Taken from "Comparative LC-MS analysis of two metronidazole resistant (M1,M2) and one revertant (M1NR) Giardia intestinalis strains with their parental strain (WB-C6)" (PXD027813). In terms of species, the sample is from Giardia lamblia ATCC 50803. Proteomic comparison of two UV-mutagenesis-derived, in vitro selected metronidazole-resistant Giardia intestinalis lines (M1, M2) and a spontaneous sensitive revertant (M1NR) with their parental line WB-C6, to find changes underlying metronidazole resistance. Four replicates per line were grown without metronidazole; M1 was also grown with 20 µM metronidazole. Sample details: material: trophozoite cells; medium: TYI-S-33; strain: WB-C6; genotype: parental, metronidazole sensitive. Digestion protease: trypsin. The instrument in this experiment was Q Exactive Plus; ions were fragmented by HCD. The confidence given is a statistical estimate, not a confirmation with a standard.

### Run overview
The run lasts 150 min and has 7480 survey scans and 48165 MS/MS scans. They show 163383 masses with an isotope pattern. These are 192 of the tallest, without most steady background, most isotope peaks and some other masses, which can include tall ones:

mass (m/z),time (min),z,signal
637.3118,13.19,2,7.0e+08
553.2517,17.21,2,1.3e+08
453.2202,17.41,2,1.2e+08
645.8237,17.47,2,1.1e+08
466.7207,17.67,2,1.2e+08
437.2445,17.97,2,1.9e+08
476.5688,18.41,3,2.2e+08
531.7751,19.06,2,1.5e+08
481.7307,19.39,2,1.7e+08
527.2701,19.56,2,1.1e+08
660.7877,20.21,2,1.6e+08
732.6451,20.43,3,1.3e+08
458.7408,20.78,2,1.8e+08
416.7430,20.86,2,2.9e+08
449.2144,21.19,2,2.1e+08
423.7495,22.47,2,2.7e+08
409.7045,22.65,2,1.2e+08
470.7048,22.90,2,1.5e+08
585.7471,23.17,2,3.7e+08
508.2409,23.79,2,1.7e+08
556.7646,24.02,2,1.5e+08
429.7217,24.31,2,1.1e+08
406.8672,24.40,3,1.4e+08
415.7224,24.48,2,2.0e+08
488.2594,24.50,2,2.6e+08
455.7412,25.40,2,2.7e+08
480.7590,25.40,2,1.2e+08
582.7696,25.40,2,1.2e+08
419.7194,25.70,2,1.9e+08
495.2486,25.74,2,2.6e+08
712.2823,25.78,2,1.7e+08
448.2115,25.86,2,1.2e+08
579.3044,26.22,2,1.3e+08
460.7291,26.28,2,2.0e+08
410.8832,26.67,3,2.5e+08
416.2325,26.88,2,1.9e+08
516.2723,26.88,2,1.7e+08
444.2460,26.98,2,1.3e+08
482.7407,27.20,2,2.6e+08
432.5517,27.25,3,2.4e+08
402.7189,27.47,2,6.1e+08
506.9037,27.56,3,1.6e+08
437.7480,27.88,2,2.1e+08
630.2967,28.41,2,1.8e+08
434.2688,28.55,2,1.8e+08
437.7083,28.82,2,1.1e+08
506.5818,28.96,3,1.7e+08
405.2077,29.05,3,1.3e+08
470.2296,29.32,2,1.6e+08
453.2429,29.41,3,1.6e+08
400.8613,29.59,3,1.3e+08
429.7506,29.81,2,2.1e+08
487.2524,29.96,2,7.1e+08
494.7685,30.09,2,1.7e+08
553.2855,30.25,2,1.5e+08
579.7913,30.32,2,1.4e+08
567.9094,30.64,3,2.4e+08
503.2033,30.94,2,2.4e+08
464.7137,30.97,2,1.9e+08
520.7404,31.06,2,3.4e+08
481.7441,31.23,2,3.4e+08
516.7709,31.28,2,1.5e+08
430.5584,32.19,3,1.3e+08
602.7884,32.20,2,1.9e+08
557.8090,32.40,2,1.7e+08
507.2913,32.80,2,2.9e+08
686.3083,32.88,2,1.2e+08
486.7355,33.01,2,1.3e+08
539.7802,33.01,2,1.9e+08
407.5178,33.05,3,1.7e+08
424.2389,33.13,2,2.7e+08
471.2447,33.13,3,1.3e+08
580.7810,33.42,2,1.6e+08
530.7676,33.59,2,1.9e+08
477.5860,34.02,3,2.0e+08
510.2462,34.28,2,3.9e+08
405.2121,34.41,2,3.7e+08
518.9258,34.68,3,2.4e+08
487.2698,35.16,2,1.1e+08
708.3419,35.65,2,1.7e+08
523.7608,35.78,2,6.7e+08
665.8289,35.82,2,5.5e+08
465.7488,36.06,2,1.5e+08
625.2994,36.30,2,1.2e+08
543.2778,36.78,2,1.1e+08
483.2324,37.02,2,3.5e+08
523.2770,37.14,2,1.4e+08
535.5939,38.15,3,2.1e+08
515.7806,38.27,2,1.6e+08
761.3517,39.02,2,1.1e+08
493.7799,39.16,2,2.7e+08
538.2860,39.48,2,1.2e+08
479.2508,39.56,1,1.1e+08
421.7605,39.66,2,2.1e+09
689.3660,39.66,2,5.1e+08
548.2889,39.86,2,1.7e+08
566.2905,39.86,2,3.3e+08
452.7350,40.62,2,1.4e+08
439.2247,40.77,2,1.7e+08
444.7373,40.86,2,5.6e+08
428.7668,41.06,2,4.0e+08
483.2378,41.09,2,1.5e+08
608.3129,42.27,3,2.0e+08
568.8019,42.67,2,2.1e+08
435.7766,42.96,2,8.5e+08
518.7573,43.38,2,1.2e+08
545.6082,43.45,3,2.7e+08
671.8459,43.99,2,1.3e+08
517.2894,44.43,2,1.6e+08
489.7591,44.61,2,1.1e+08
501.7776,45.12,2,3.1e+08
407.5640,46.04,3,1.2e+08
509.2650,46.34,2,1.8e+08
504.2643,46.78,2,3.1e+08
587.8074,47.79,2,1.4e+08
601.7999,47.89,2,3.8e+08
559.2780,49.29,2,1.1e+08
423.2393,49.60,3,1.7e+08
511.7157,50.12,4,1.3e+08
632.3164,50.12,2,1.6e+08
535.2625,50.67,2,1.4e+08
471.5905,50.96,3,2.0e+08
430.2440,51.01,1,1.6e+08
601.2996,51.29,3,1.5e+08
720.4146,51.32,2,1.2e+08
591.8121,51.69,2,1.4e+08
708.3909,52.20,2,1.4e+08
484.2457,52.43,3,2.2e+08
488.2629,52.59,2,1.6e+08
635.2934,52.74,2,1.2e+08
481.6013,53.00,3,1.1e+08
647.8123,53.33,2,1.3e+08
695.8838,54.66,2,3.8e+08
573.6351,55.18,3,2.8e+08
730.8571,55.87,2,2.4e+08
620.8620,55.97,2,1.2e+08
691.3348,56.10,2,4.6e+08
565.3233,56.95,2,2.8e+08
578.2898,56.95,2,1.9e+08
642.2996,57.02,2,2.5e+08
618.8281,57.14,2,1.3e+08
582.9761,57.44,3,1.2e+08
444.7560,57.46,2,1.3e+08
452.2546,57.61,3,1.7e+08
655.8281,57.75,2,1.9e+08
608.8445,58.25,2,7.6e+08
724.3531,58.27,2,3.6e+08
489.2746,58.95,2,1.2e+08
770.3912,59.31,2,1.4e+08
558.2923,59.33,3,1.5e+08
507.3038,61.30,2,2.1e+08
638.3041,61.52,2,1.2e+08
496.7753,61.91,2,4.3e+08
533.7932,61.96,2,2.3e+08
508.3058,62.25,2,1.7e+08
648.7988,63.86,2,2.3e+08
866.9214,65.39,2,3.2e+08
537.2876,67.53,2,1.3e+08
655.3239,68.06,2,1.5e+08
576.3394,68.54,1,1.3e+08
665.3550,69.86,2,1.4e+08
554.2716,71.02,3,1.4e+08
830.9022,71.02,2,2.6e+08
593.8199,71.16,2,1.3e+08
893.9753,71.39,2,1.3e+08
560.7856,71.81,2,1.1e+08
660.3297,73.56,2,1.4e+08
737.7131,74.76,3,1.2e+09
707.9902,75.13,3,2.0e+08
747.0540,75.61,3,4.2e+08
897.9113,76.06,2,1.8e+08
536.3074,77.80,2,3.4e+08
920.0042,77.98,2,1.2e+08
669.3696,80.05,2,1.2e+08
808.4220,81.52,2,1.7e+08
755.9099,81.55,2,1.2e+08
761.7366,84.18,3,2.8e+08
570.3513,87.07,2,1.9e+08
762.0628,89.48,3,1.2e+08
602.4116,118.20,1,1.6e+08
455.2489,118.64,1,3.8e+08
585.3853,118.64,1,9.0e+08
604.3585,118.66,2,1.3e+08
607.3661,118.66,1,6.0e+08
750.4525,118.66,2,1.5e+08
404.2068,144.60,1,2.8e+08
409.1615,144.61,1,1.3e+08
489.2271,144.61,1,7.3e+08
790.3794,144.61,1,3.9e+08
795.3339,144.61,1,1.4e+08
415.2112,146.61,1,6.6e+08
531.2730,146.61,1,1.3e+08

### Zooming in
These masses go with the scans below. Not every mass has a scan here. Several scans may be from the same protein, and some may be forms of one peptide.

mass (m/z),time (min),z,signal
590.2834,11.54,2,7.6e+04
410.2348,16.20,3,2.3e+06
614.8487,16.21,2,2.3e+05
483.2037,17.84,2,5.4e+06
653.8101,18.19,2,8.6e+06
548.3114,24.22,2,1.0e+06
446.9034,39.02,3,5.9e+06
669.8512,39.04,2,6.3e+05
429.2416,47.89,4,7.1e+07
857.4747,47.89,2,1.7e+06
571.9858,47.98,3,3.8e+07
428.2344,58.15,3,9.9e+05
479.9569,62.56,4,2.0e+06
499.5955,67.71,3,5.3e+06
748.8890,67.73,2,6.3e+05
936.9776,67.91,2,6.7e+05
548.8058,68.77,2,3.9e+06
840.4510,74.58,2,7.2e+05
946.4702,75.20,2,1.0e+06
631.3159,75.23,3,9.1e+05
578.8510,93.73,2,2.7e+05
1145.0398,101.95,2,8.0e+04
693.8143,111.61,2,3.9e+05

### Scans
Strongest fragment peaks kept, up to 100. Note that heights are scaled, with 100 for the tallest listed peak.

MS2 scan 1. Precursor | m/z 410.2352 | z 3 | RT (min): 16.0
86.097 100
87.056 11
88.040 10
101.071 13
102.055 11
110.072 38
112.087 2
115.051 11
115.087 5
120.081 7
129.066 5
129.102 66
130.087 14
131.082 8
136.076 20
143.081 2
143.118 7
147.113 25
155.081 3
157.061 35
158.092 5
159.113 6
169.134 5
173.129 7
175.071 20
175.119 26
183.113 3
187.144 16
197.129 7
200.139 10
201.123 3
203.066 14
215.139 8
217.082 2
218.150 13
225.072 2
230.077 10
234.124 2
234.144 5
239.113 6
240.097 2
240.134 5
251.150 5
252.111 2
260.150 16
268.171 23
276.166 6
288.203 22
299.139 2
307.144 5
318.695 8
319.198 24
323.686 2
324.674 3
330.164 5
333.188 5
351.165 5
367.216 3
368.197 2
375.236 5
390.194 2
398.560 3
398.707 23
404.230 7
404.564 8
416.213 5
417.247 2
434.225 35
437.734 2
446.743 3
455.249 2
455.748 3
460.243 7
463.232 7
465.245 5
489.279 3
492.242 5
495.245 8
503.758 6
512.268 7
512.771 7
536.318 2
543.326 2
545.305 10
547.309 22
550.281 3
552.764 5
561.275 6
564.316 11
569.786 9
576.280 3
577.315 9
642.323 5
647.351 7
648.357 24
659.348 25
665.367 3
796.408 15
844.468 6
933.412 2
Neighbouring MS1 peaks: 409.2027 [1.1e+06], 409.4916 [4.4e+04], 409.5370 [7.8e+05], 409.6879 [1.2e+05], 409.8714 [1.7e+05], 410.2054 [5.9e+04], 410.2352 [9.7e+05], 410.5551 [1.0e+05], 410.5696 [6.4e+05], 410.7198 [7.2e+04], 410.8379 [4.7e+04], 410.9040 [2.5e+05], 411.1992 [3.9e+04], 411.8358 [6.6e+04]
Explained peaks:
86.10 Imm-L/I
88.04 Imm-D
101.07 a1+
129.10 y1-H2O+
130.09 y1-NH3+
147.11 y1+
200.14 y2-H2O+
201.12 y2-NH3+
218.15 y2+
239.11 b2-H2O+
240.10 b2-NH3+
319.20 y3+
330.16 int. TID
333.19 b6-NH3++
368.20 b3-NH3+
404.23 prec-H2O+++
404.56 prec-H2O+++ isotope
416.21 y4-H2O+
434.23 y4+
465.25 b4-NH3+
547.31 y5+
564.32 b5-NH3+
648.36 y6+
665.37 b6-NH3+
Putative IDs:
#1 QQKPVTIDTAK (confidence 0.99)

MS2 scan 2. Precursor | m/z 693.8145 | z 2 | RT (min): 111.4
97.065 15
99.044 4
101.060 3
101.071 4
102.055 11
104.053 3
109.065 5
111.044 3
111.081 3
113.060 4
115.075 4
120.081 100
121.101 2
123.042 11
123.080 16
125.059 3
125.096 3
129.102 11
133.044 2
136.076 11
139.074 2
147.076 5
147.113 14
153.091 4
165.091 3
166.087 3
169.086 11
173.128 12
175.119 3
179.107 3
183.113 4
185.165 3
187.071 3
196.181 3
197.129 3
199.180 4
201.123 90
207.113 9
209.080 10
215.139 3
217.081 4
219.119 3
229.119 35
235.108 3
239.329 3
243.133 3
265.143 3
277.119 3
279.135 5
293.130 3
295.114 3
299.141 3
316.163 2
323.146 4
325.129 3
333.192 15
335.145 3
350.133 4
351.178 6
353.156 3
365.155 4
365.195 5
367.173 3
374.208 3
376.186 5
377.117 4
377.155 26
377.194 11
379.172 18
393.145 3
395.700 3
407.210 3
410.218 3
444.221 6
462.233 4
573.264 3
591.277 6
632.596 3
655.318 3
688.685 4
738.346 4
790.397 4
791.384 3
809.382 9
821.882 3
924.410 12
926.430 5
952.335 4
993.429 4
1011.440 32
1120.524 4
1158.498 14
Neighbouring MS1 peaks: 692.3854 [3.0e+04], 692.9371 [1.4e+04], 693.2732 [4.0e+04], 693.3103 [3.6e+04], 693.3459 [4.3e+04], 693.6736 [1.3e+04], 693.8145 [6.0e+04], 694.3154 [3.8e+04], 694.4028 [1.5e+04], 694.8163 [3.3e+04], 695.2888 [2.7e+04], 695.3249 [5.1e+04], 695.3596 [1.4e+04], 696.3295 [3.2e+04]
Explained peaks:
102.06 Imm-E
120.08 Imm-F
129.10 y1-H2O+
147.11 y1+
187.07 int. DA
201.12 a2+
207.11 int. FS-CO
229.12 b2+
235.11 int. FS
277.12 int. FE
316.16 y2-NH3+
333.19 y2+
350.13 int. FSD
376.19 b3+
444.22 y3-H2O+
462.23 y3+
573.26 y4-H2O+
591.28 y4+
738.35 y5+
809.38 y6+
924.41 y7+
993.43 y8-H2O+
1011.44 y8+
Putative IDs:
#1 DLFSDAFEEWK (confidence 0.99)

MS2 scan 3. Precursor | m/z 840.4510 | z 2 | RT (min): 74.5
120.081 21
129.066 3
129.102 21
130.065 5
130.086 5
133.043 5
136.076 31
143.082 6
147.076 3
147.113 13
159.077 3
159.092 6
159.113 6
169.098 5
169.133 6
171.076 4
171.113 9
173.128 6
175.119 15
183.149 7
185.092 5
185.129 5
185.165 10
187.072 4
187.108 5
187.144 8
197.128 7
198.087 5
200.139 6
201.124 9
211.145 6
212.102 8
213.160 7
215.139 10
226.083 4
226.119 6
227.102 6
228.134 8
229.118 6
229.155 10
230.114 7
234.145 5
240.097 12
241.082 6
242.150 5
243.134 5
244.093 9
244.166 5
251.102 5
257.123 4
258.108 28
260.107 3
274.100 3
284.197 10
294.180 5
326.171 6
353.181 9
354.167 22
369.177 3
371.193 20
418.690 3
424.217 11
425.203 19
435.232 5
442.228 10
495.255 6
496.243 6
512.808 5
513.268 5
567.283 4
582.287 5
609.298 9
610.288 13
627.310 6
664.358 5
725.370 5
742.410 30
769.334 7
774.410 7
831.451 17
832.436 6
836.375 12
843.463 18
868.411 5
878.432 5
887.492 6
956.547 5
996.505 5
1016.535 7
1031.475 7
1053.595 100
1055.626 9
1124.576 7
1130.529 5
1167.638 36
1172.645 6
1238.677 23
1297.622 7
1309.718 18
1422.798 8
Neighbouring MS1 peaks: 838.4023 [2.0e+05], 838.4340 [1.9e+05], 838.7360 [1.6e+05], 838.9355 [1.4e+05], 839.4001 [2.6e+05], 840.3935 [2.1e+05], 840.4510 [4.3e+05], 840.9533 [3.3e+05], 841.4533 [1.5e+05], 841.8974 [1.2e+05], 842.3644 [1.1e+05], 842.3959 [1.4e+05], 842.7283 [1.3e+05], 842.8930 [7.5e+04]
Explained peaks:
143.08 int. AA
175.12 y1+
183.15 int. PI-CO
185.13 int. LA
185.17 int. VL-CO
187.14 int. IT-CO
197.13 int. IT-H2O
201.12 int. EV-CO
211.15 int. PI
212.10 int. NP
213.16 int. VL
215.14 int. IT
227.10 int. PE
229.12 int. EV
230.11 a2+
240.10 b2-H2O+
241.08 b2-NH3+
243.13 int. EL
257.12 int. AAN
258.11 b2+
353.18 b3-H2O+
354.17 b3-NH3+
371.19 b3+
424.22 b4-H2O+
425.20 b4-NH3+
442.23 b4+
495.26 b5-H2O+
496.24 b5-NH3+
513.27 b5+
609.30 b6-H2O+
610.29 b6-NH3+
627.31 b6+
742.41 y6+
831.45 prec-H2O++
843.46 y7+
956.55 y8+
1053.60 y9+
1167.64 y10+
1238.68 y11+
1309.72 y12+
1422.80 y13+
Putative IDs:
#1 QELAANPITPEEVLR (confidence 0.99)

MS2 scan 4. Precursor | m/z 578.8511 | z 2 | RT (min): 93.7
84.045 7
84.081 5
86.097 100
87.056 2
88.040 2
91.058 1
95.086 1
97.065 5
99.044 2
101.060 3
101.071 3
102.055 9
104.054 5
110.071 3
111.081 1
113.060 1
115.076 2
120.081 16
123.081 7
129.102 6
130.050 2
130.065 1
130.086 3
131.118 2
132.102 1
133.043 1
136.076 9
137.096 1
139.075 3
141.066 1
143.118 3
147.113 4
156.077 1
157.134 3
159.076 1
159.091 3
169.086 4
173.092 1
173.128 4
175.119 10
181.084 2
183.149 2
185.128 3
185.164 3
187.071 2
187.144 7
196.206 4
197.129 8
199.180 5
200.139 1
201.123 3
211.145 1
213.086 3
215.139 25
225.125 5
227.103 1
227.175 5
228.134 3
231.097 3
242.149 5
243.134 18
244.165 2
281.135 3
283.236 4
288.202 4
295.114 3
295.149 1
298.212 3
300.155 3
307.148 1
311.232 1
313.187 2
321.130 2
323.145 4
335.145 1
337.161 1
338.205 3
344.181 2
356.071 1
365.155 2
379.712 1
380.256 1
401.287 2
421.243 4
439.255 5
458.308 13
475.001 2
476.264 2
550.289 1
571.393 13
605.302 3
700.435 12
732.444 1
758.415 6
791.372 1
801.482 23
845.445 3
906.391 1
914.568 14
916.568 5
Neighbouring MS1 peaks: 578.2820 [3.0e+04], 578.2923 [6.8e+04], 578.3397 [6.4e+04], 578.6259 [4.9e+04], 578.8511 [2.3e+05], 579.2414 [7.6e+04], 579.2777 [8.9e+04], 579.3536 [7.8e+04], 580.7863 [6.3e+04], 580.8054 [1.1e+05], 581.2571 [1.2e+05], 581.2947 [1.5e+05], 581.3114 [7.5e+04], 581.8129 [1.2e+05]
Explained peaks:
84.05 Imm-E-H2O
86.10 Imm-L/I
102.06 a1+
175.12 y1+
199.18 int. LL-CO
213.09 int. TE-H2O
215.14 a2+
225.13 b2-H2O+
227.18 int. LL
231.10 int. TE
243.13 b2+
288.20 y2+
300.16 int. ELG
338.21 b3-H2O+
344.18 int. LTE
401.29 y3+
439.26 b4-H2O+
458.31 y4+
571.39 y5+
700.44 y6+
801.48 y7+
914.57 y8+
Putative IDs:
#1 ELLTELGLLR (confidence 0.99)

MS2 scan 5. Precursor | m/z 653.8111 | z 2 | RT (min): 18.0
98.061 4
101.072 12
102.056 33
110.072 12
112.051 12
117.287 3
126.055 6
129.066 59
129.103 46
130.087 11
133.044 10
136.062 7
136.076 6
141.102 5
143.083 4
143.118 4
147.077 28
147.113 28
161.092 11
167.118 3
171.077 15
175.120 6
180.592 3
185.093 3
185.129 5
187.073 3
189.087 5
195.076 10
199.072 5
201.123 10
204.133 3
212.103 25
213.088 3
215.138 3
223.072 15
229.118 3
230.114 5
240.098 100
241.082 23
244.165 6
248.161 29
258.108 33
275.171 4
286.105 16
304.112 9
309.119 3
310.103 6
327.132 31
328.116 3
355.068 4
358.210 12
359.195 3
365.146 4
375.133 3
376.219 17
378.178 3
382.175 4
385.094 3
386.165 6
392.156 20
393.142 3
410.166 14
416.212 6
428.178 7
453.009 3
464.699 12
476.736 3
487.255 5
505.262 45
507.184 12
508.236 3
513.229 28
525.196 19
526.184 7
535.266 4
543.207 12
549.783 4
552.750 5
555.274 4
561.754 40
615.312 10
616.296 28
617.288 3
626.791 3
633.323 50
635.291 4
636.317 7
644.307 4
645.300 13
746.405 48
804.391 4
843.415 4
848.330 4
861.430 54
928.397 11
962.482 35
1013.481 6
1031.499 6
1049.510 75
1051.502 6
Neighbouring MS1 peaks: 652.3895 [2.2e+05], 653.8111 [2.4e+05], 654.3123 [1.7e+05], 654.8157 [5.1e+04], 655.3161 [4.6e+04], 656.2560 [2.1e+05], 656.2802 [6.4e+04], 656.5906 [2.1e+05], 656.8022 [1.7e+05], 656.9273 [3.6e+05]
Explained peaks:
101.07 Imm-Q
102.06 a1+
129.10 y1-H2O+
130.09 y1-NH3+
147.11 y1+
161.09 int. ST-CO
171.08 int. ST-H2O
189.09 int. ST
201.12 int. DI-CO
229.12 int. DI
230.11 a2+
240.10 b2-H2O+
241.08 b2-NH3+
248.16 y2+
258.11 b2+
286.11 int. STD-H2O
304.11 int. STD
327.13 b3-H2O+
328.12 b3-NH3+
358.21 y3-H2O+
359.20 y3-NH3+
376.22 y3+
386.17 int. QEQ
428.18 b4-H2O+
487.26 y4-H2O+
505.26 y4+
543.21 b5-H2O+
615.31 y5-H2O+
616.30 y5-NH3+
633.32 y5+
645.30 prec-NH3++
746.41 y6+
843.42 y7-H2O+
861.43 y7+
962.48 y8+
1031.50 y9-H2O+
1049.51 y9+
Putative IDs:
#1 EQSTDIQEQTK (confidence 0.99)

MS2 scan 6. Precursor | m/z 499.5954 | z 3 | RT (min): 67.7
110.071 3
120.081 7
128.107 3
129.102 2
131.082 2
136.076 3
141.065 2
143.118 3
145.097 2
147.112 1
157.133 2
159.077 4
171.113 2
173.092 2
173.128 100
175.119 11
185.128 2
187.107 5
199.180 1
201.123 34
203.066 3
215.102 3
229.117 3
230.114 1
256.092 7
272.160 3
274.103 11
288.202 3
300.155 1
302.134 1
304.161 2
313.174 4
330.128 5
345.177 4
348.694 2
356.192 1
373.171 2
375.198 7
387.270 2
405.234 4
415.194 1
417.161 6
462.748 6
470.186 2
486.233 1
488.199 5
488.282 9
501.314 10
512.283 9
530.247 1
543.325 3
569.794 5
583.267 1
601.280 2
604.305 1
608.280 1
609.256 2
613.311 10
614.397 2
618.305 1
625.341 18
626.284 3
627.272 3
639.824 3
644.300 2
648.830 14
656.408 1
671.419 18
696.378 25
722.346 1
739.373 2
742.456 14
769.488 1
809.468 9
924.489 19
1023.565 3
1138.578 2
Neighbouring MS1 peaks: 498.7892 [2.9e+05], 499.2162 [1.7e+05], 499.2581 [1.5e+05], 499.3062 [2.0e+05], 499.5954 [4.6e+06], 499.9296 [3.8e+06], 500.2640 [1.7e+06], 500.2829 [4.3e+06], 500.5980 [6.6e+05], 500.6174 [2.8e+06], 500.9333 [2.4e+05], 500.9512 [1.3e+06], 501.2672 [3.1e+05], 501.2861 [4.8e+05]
Explained peaks:
110.07 Imm-H
131.08 int. AS-CO
141.07 int. AS-H2O
157.13 int. LA-CO
159.08 int. AS
173.13 a2+
175.12 y1+
185.13 int. LA
187.11 int. DV-CO
201.12 b2+
203.07 int. SD
215.10 int. DV
229.12 int. DI
256.09 int. ASD-H2O
272.16 b3+
274.10 int. ASD
300.16 int. DIA
302.13 int. SDV
304.16 y2+
313.17 y5++
330.13 int. DVD
348.69 y6++
373.17 int. ASDV
375.20 y3+
405.23 y7++
417.16 int. SDVD
462.75 y8++
488.28 y4+
512.28 y9++
569.79 y10++
604.31 y11-H2O++
613.31 y11++
625.34 y5+
639.82 y12-H2O++
648.83 y12++
696.38 y6+
809.47 y7+
924.49 y8+
1023.57 y9+
1138.58 y10+
Putative IDs:
#1 SLASDVDIAHLAER (confidence 0.99)

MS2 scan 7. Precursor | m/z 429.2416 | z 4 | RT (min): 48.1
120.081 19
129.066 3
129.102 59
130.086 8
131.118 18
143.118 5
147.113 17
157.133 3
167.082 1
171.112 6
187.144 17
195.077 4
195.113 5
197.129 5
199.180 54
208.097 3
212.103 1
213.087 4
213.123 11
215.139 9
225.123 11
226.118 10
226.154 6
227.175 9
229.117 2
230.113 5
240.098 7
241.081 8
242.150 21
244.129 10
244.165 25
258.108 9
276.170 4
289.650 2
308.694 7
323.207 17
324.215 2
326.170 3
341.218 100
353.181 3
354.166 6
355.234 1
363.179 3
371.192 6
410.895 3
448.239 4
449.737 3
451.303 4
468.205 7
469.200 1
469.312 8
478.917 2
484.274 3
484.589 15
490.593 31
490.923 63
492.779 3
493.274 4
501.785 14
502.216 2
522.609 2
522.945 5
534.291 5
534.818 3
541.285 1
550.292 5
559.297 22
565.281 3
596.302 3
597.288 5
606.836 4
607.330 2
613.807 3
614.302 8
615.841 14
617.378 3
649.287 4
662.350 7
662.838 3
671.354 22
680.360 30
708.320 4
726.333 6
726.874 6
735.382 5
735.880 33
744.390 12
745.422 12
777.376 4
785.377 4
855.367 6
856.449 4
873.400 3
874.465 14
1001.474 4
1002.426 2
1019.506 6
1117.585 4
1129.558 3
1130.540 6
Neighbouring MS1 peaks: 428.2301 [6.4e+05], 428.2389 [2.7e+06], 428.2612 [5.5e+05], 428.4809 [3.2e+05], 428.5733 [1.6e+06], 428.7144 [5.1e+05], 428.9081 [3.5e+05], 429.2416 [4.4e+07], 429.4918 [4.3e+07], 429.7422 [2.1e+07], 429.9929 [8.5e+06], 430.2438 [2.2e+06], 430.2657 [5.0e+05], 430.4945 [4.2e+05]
Explained peaks:
120.08 Imm-F
129.10 y1-H2O+
130.09 y1-NH3+
147.11 y1+
171.11 y3++
195.11 int. PP
199.18 a2+
226.15 y2-H2O+
227.18 b2+
229.12 int. ID
230.11 int. QE-CO
240.10 int. QE-H2O
242.15 int. IQ
244.13 int. DK
244.17 y2+
258.11 int. QE
276.17 int. FK
308.69 y5++
323.21 y3-H2O+
341.22 y3+
353.18 int. IQE-H2O
355.23 b3+
371.19 int. IQE
410.90 y10+++
451.30 y4-H2O+
469.31 y4+
484.27 b4+
492.78 y8-H2O++
493.27 y8-NH3++
501.79 y8++
502.22 int. DKEE
534.29 y13+++
550.29 y9-H2O++
559.30 y9++
606.84 y10-H2O++
607.33 y10-NH3++
615.84 y10++
671.35 y11-H2O++
680.36 y11++
735.38 y12-H2O++
735.88 y12-NH3++
744.39 y12++
745.42 y6+
856.45 y7-H2O+
874.47 y7+
1117.59 y9+
Putative IDs:
#1 IIQEIDKEEFKPPK (confidence 0.99)

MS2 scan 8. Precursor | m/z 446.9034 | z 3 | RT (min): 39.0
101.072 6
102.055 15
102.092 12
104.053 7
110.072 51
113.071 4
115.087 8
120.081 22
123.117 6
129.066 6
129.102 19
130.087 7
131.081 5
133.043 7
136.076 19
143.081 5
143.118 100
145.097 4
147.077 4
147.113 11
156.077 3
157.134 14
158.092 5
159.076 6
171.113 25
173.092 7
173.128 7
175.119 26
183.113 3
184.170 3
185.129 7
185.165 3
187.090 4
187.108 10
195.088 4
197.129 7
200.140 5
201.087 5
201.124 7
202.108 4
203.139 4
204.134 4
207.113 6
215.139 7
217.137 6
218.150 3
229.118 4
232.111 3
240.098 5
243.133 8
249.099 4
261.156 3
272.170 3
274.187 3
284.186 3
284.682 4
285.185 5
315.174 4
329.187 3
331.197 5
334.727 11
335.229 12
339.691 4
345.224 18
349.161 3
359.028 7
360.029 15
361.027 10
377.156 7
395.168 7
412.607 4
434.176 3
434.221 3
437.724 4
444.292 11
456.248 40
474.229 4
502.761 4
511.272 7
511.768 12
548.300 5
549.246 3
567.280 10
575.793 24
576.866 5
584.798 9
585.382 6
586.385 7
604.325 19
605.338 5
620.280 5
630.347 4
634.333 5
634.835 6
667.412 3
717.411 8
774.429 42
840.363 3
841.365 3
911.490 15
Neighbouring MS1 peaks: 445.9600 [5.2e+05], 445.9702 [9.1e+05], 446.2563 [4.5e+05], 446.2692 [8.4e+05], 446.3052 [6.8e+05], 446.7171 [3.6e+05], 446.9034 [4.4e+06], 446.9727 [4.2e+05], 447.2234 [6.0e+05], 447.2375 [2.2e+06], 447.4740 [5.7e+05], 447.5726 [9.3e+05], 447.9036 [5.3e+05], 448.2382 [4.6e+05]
Explained peaks:
101.07 Imm-Q
102.06 Imm-E
110.07 Imm-H
133.04 Imm-C(cam)
143.12 a2+
158.09 y1-NH3+
171.11 b2+
175.12 y1+
195.09 int. HG
201.12 int. VE-CO
229.12 int. VE
345.22 y3+
377.16 int. EQH-H2O
395.17 int. EQH
444.29 y4+
456.25 y8++
511.77 y9-NH3++
575.79 y10-H2O++
584.80 y10++
604.33 y5+
634.33 y11++
634.84 y11++ isotope
717.41 y6+
774.43 y7+
911.49 y8+
Putative IDs:
#1 AVEQHGLC[Carbamidomethyl]VGIR (confidence 0.99)

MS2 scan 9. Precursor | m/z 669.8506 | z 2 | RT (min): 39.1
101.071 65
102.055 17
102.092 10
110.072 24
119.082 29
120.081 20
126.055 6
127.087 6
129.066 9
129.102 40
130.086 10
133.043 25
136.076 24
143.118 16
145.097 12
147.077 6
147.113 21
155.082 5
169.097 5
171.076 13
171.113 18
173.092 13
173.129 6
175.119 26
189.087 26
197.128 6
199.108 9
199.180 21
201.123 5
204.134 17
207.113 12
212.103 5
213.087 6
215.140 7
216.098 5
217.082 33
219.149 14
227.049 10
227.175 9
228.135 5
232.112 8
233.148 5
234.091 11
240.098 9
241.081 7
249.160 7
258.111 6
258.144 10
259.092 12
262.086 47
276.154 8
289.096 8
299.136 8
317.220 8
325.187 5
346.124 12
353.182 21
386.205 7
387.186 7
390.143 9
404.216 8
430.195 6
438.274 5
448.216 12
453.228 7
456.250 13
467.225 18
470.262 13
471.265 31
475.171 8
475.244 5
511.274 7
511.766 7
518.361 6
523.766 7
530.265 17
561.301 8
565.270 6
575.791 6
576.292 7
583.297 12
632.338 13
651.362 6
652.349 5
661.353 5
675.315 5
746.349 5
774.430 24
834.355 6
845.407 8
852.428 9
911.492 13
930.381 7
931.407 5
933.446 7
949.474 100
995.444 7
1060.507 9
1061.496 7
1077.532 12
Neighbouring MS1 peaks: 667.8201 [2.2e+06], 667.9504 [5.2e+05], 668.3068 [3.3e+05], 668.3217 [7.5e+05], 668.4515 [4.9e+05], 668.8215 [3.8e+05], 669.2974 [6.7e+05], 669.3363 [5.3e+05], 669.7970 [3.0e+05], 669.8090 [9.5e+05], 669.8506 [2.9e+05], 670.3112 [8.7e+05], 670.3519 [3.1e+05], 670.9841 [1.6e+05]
The same neutral mass as scan 8, in a different charge state and at about the same time. Shared peaks include scan 8's b2+, y1+, y7+, y8+ and y8++.
Explained peaks:
101.07 Imm-Q
102.06 Imm-E
110.07 Imm-H
133.04 Imm-C(cam)
143.12 a2+
171.11 b2+
175.12 y1+
448.22 b8++
456.25 y8++
511.77 y9-NH3++
565.27 b5+
575.79 y10-H2O++
576.29 y10-NH3++
774.43 y7+
911.49 y8+
Putative IDs:
#1 AVEQHGLC[Carbamidomethyl]VGIR (confidence 0.90)

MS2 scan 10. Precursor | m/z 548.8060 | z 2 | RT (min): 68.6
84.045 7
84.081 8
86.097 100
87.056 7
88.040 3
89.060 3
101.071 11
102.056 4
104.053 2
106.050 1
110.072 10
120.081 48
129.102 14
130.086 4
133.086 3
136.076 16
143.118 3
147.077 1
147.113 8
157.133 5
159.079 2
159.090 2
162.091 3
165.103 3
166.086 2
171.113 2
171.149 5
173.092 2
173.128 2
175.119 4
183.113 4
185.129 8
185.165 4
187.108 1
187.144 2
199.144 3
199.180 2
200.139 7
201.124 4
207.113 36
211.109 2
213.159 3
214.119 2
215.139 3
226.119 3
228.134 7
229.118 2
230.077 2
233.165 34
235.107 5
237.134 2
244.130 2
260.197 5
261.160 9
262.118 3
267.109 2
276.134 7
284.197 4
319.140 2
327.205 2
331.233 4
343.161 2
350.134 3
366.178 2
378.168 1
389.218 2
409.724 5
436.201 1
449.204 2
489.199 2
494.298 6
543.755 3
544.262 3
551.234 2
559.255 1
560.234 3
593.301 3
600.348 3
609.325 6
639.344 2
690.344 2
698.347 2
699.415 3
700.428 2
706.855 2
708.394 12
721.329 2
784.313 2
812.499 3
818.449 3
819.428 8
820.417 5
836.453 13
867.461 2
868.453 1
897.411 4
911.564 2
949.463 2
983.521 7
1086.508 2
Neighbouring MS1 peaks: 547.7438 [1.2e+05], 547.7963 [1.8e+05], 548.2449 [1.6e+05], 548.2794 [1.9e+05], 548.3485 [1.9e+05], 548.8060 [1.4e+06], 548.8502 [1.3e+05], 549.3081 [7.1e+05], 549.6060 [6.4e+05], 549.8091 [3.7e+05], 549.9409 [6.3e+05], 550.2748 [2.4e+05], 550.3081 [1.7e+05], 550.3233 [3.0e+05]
Explained peaks:
84.05 Imm-Q-NH3
84.08 Imm-K-NH3
86.10 Imm-L/I
88.04 Imm-D
101.07 Imm-Q
120.08 Imm-F
129.10 y1-H2O+
130.09 y1-NH3+
136.08 Imm-Y
147.11 y1+
157.13 int. AL-CO
185.13 int. AL
200.14 int. QV-CO
207.11 int. YA-CO
228.13 int. QV
233.17 a2+
235.11 int. YA
260.20 y2+
261.16 b2+
276.13 int. FQ
331.23 y3+
343.16 int. QVD
350.13 int. DYA
378.17 int. VDY
389.22 b3+
409.72 y7-H2O++
449.20 int. VDYA
494.30 y4+
609.33 y5+
708.39 y6+
818.45 y7-H2O+
819.43 y7-NH3+
836.45 y7+
983.52 y8+
Putative IDs:
#1 IFQVDYALK (confidence 0.99)

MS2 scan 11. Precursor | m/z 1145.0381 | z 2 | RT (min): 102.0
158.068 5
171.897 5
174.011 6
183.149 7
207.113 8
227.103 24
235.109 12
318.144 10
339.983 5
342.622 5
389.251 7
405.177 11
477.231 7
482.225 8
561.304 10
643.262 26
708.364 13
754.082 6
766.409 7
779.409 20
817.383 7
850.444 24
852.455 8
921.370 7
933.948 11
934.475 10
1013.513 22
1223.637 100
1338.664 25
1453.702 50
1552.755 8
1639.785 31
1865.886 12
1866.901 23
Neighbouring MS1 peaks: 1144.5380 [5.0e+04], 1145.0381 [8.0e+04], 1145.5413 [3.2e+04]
Explained peaks:
207.11 a2+
227.10 int. PE
235.11 b2+
318.14 b3-H2O+
389.25 y3+
405.18 b4-H2O+
561.30 y5+
643.26 int. PESVDD
708.36 y6+
779.41 y7+
817.38 b8-H2O+
850.44 y8+
1013.51 y9+
1223.64 y11+
1338.66 y12+
1453.70 y13+
1552.76 y14+
1639.79 y15+
1865.89 y17+
1866.90 y17+ isotope
Putative IDs:
#1 AYTSPESVDDPLYAAFGDTLR via the M+1 peak (confidence 0.99)

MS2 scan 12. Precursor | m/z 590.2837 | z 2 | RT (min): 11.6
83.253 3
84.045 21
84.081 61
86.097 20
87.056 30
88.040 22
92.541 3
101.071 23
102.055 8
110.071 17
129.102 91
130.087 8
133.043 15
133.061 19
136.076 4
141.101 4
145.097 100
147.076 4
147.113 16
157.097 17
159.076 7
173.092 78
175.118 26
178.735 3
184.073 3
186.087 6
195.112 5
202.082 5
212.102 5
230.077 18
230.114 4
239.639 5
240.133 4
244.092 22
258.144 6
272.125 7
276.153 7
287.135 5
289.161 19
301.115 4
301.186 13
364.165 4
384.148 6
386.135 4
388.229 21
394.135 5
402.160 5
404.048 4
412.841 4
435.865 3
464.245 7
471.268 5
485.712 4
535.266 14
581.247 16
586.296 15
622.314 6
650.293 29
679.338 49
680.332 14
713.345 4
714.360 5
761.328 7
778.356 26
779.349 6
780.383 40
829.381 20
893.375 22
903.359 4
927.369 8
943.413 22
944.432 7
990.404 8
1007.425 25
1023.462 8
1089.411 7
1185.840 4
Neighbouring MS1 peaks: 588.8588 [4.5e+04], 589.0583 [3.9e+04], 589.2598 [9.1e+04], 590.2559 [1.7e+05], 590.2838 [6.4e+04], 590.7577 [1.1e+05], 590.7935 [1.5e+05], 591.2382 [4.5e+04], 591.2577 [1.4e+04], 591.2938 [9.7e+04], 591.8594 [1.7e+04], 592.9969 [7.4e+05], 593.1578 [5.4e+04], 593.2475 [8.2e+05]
Explained peaks:
84.05 Imm-Q-NH3
88.04 Imm-D
101.07 Imm-Q
129.10 a2+
157.10 b2+
175.12 y1+
272.13 b3+
287.14 int. QTG
402.16 int. DQTG
464.25 y4+
622.31 y6+
679.34 y7+
780.38 y8+
1023.46 y10+
Putative IDs:
#1 GVDQTGGTTTSR (confidence 0.99)

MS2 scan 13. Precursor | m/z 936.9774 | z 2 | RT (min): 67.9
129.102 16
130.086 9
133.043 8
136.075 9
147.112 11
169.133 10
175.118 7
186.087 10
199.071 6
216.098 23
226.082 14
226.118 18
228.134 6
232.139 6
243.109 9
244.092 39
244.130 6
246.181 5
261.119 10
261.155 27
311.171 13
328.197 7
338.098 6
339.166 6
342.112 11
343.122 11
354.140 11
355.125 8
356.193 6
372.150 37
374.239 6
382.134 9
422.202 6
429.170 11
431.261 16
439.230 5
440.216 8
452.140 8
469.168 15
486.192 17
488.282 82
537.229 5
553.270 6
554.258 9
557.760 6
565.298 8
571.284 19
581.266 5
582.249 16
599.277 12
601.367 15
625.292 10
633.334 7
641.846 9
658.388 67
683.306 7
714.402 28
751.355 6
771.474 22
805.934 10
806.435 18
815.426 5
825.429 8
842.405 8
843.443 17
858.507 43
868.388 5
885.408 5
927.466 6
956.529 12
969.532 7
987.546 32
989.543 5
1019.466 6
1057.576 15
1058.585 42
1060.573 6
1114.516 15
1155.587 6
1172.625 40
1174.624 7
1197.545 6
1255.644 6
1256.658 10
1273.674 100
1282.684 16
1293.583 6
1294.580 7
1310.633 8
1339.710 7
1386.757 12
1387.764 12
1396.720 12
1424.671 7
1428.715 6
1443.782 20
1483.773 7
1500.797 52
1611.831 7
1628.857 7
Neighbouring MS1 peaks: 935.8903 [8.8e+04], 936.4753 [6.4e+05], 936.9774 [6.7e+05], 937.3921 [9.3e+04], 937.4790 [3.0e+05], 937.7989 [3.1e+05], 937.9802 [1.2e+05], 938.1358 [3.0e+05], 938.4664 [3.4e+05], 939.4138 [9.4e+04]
Explained peaks:
129.10 y1-H2O+
130.09 y1-NH3+
147.11 y1+
186.09 int. QG
216.10 a2+
226.08 b2-H2O+
228.13 int. LN
243.11 int. QGG
244.09 b2+
244.13 y2-NH3+
261.16 y2+
354.14 b3-H2O+
355.13 b3-NH3+
356.19 int. QGGI
372.15 b3+
374.24 y3+
429.17 b4+
431.26 y4+
469.17 b5-NH3+
486.19 b5+
488.28 y5+
571.28 a6+
581.27 b6-H2O+
582.25 b6-NH3+
599.28 b6+
601.37 y6+
658.39 y7+
683.31 b7-NH3+
771.47 y8+
805.93 y17-H2O++
806.44 y17-H2O++ isotope
858.51 y9+
868.39 b9-NH3+
885.41 b9+
927.47 prec-H2O++
969.53 y10-H2O+
987.55 y10+
1058.59 y11+
1155.59 y12-NH3+
1172.63 y12+
1197.55 b12-NH3+
1256.66 y13-NH3+
1273.67 y13+
1386.76 y14+
1387.76 y14+ isotope
1424.67 b15-NH3+
1443.78 y15+
1483.77 y16-NH3+
1500.80 y16+
1611.83 y17-NH3+
1628.86 y17+
Putative IDs:
#1 NEQGGITNAESLGIGGLNK via the M+1 peak (confidence 0.99)

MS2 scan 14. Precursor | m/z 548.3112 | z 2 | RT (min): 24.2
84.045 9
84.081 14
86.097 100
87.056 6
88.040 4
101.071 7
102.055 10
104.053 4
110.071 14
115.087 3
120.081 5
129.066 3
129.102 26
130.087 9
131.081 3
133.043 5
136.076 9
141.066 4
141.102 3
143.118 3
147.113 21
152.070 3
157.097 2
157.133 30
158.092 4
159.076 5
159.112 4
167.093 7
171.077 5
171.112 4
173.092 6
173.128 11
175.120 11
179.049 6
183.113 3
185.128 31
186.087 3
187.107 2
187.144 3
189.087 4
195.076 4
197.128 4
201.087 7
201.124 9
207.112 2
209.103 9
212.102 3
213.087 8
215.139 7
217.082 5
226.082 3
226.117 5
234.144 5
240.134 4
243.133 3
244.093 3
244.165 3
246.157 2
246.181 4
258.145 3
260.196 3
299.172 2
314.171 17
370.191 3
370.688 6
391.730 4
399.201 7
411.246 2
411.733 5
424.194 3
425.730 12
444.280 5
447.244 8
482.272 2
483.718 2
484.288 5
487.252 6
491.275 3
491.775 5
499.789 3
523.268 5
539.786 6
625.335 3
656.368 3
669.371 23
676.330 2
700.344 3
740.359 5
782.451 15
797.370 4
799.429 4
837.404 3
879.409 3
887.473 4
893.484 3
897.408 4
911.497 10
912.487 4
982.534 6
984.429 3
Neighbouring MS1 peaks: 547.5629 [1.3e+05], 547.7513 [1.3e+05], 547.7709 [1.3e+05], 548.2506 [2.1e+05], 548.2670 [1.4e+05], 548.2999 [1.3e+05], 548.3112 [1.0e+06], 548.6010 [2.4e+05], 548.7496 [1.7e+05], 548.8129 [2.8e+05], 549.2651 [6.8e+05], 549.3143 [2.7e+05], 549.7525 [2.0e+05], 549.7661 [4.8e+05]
Explained peaks:
84.05 Imm-E-H2O
84.08 Imm-K-NH3
86.10 Imm-L/I
101.07 Imm-Q
102.06 Imm-E
110.07 Imm-H
129.10 y1-H2O+
130.09 y1-NH3+
143.12 int. LG-CO
147.11 y1+
157.13 a2+
158.09 int. GQ-CO
171.11 int. LG
173.09 int. AE-CO
185.13 b2+
186.09 int. GQ
201.09 int. AE
215.14 int. EL-CO
243.13 int. EL
246.18 y2+
299.17 int. LGQ
314.17 b3+
391.73 y7++
424.19 int. GQTH
447.24 y8-H2O++
484.29 y4+
669.37 y6+
782.45 y7+
893.48 y8-H2O+
911.50 y8+
982.53 y9+
Putative IDs:
#1 LAELGQTHVK (confidence 0.99)

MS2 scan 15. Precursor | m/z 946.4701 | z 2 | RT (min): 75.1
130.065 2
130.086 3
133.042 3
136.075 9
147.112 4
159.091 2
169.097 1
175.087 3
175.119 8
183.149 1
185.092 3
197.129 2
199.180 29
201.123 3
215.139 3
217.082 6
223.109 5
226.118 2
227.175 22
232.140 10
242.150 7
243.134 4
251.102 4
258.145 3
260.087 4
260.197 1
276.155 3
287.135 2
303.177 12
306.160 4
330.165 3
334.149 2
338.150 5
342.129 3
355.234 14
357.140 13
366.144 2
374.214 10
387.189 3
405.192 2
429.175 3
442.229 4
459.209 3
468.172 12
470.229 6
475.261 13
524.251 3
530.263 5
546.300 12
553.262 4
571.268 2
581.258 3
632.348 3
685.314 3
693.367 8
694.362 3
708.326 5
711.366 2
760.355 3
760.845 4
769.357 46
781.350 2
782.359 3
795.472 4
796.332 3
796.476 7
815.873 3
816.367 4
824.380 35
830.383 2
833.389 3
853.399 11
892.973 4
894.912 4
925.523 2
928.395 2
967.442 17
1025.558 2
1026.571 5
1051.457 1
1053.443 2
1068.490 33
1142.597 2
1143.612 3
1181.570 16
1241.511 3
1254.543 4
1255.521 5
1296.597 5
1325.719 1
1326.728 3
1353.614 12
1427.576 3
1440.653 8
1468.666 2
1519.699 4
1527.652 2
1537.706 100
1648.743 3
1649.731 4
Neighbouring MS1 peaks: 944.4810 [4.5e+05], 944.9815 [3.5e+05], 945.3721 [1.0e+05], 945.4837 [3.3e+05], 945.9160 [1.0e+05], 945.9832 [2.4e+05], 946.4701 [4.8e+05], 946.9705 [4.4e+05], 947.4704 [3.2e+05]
Explained peaks:
133.04 Imm-C(cam)
175.12 y1+
185.09 int. PS
197.13 int. IT-H2O
199.18 a2+
215.14 int. IT
226.12 int. QP
227.18 b2+
232.14 y2+
242.15 int. LQ
260.09 int. SGD
303.18 y3+
330.17 int. DIT
355.23 b3+
357.14 int. PSGD
374.21 y4+
387.19 int. GDIT
475.26 y5+
546.30 y6+
571.27 int. PSGDIT
693.37 y7+
711.37 b7+
760.36 y15-H2O++
760.85 y15-NH3++
769.36 y15++
824.38 y16-H2O++
833.39 y16++
853.40 y8+
967.44 y9+
1051.46 y10-NH3+
1068.49 y10+
1181.57 y11+
1296.60 y12+
1353.61 y13+
1440.65 y14+
1519.70 y15-H2O+
1537.71 y15+
1648.74 y16-NH3+
Putative IDs:
#1 LLQPSGDITNC[Carbamidomethyl]FATAAGR (confidence 0.99)

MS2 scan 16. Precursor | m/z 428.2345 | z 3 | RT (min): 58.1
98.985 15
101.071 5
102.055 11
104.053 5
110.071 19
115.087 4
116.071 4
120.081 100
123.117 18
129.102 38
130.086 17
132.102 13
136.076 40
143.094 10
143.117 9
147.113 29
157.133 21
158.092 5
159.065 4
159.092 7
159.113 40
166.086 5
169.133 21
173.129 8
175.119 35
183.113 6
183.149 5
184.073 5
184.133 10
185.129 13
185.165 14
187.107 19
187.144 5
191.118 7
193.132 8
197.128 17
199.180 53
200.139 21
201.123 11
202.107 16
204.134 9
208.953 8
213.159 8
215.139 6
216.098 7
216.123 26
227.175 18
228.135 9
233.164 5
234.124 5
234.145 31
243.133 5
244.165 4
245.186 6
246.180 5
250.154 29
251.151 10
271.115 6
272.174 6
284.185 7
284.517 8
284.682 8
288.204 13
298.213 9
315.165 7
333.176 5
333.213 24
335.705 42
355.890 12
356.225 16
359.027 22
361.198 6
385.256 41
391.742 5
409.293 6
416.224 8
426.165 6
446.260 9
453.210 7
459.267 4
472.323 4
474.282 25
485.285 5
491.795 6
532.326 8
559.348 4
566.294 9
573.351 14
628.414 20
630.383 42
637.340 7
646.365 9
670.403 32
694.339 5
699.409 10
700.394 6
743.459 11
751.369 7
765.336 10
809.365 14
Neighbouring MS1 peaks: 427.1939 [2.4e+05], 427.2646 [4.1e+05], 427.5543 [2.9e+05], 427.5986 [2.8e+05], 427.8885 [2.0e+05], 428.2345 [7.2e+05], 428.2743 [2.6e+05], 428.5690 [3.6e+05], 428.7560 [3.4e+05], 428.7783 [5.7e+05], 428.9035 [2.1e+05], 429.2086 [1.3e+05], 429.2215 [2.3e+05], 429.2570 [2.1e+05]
Explained peaks:
110.07 Imm-H
120.08 Imm-F
158.09 y1-NH3+
175.12 y1+
193.13 y3++
251.15 b2+
288.20 y2+
385.26 y3+
453.21 b4+
459.27 y8++
532.33 y4+
566.29 b5+
637.34 b6+
646.37 y5+
751.37 b7+
Putative IDs:
#1 IHDSLANFPLR (confidence 0.99)
Another precursor seems to contribute: IIAILEGK (2+, m/z 428.78): y1+ 147.11, y2+ 204.13, b2+ 227.18, b3+ 298.21, y3+ 333.18, y4+ 446.26, y5+ 559.35, y6+ 630.38

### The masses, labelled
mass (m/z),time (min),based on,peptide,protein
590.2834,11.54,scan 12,GVDQTGGTTTSR,Uncharacterized protein (E2RU23)
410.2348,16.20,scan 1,QQKPVTIDTAK,Vesicle-fusing ATPase (A0A644F2H1)
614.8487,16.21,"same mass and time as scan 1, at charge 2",QQKPVTIDTAK,Vesicle-fusing ATPase (A0A644F2H1)
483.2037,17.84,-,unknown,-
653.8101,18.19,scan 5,EQSTDIQEQTK,20S proteasome alpha subunit 7 (A0A644F0P9)
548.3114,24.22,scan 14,LAELGQTHVK,Vesicle-fusing ATPase (A0A644F2H1)
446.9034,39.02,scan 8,AVEQHGLC[Carbamidomethyl]VGIR,20S proteasome alpha subunit 7 (A0A644F0P9)
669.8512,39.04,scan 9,AVEQHGLC[Carbamidomethyl]VGIR,20S proteasome alpha subunit 7 (A0A644F0P9)
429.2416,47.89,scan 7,IIQEIDKEEFKPPK,Elongation factor 1-alpha (A8BVR3)
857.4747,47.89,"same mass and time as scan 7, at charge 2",IIQEIDKEEFKPPK,Elongation factor 1-alpha (A8BVR3)
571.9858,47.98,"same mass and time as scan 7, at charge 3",IIQEIDKEEFKPPK,Elongation factor 1-alpha (A8BVR3)
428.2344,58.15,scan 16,IHDSLANFPLR,Uncharacterized protein (E2RU23)
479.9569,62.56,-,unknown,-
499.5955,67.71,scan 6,SLASDVDIAHLAER,Vesicle-fusing ATPase (A0A644F2H1)
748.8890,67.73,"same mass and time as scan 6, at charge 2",SLASDVDIAHLAER,Vesicle-fusing ATPase (A0A644F2H1)
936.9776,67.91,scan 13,NEQGGITNAESLGIGGLNK via the M+1 peak,Vesicle-fusing ATPase (A0A644F2H1)
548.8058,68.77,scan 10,IFQVDYALK,20S proteasome alpha subunit 7 (A0A644F0P9)
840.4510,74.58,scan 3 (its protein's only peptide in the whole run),QELAANPITPEEVLR,Ferrihemoglobin reductase (A8BZG5) (rests on one peptide)
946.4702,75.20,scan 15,LLQPSGDITNC[Carbamidomethyl]FATAAGR,20S proteasome alpha subunit 7 (A0A644F0P9)
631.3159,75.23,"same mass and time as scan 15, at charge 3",LLQPSGDITNC[Carbamidomethyl]FATAAGR,20S proteasome alpha subunit 7 (A0A644F0P9)
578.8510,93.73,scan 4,ELLTELGLLR,Uncharacterized protein (E2RU23)
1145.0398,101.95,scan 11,AYTSPESVDDPLYAAFGDTLR via the M+1 peak,Uncharacterized protein (E2RU23)
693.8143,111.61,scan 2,DLFSDAFEEWK,Vesicle-fusing ATPase (A0A644F2H1)

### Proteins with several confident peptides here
- Scans 1, 2, 6, 13 and 14: 5 peptides of Vesicle-fusing ATPase (GL50803_00114776, A0A644F2H1). These scans cover residues 123-133, 229-247, 267-276, 326-336 and 441-454 of its 803 residues.
- Scans 4, 11, 12 and 16: 4 peptides of Uncharacterized protein (GL50803_0016350, E2RU23). These scans cover residues 87-96, 182-192, 270-281 and 407-427 of its 474 residues.
- Scans 5, 8, 9, 10 and 15: 4 peptides of 20S proteasome alpha subunit 7 (GL50803_0011486, A0A644F0P9). These scans cover residues 21-41, 160-177 and 260-270 of its 272 residues.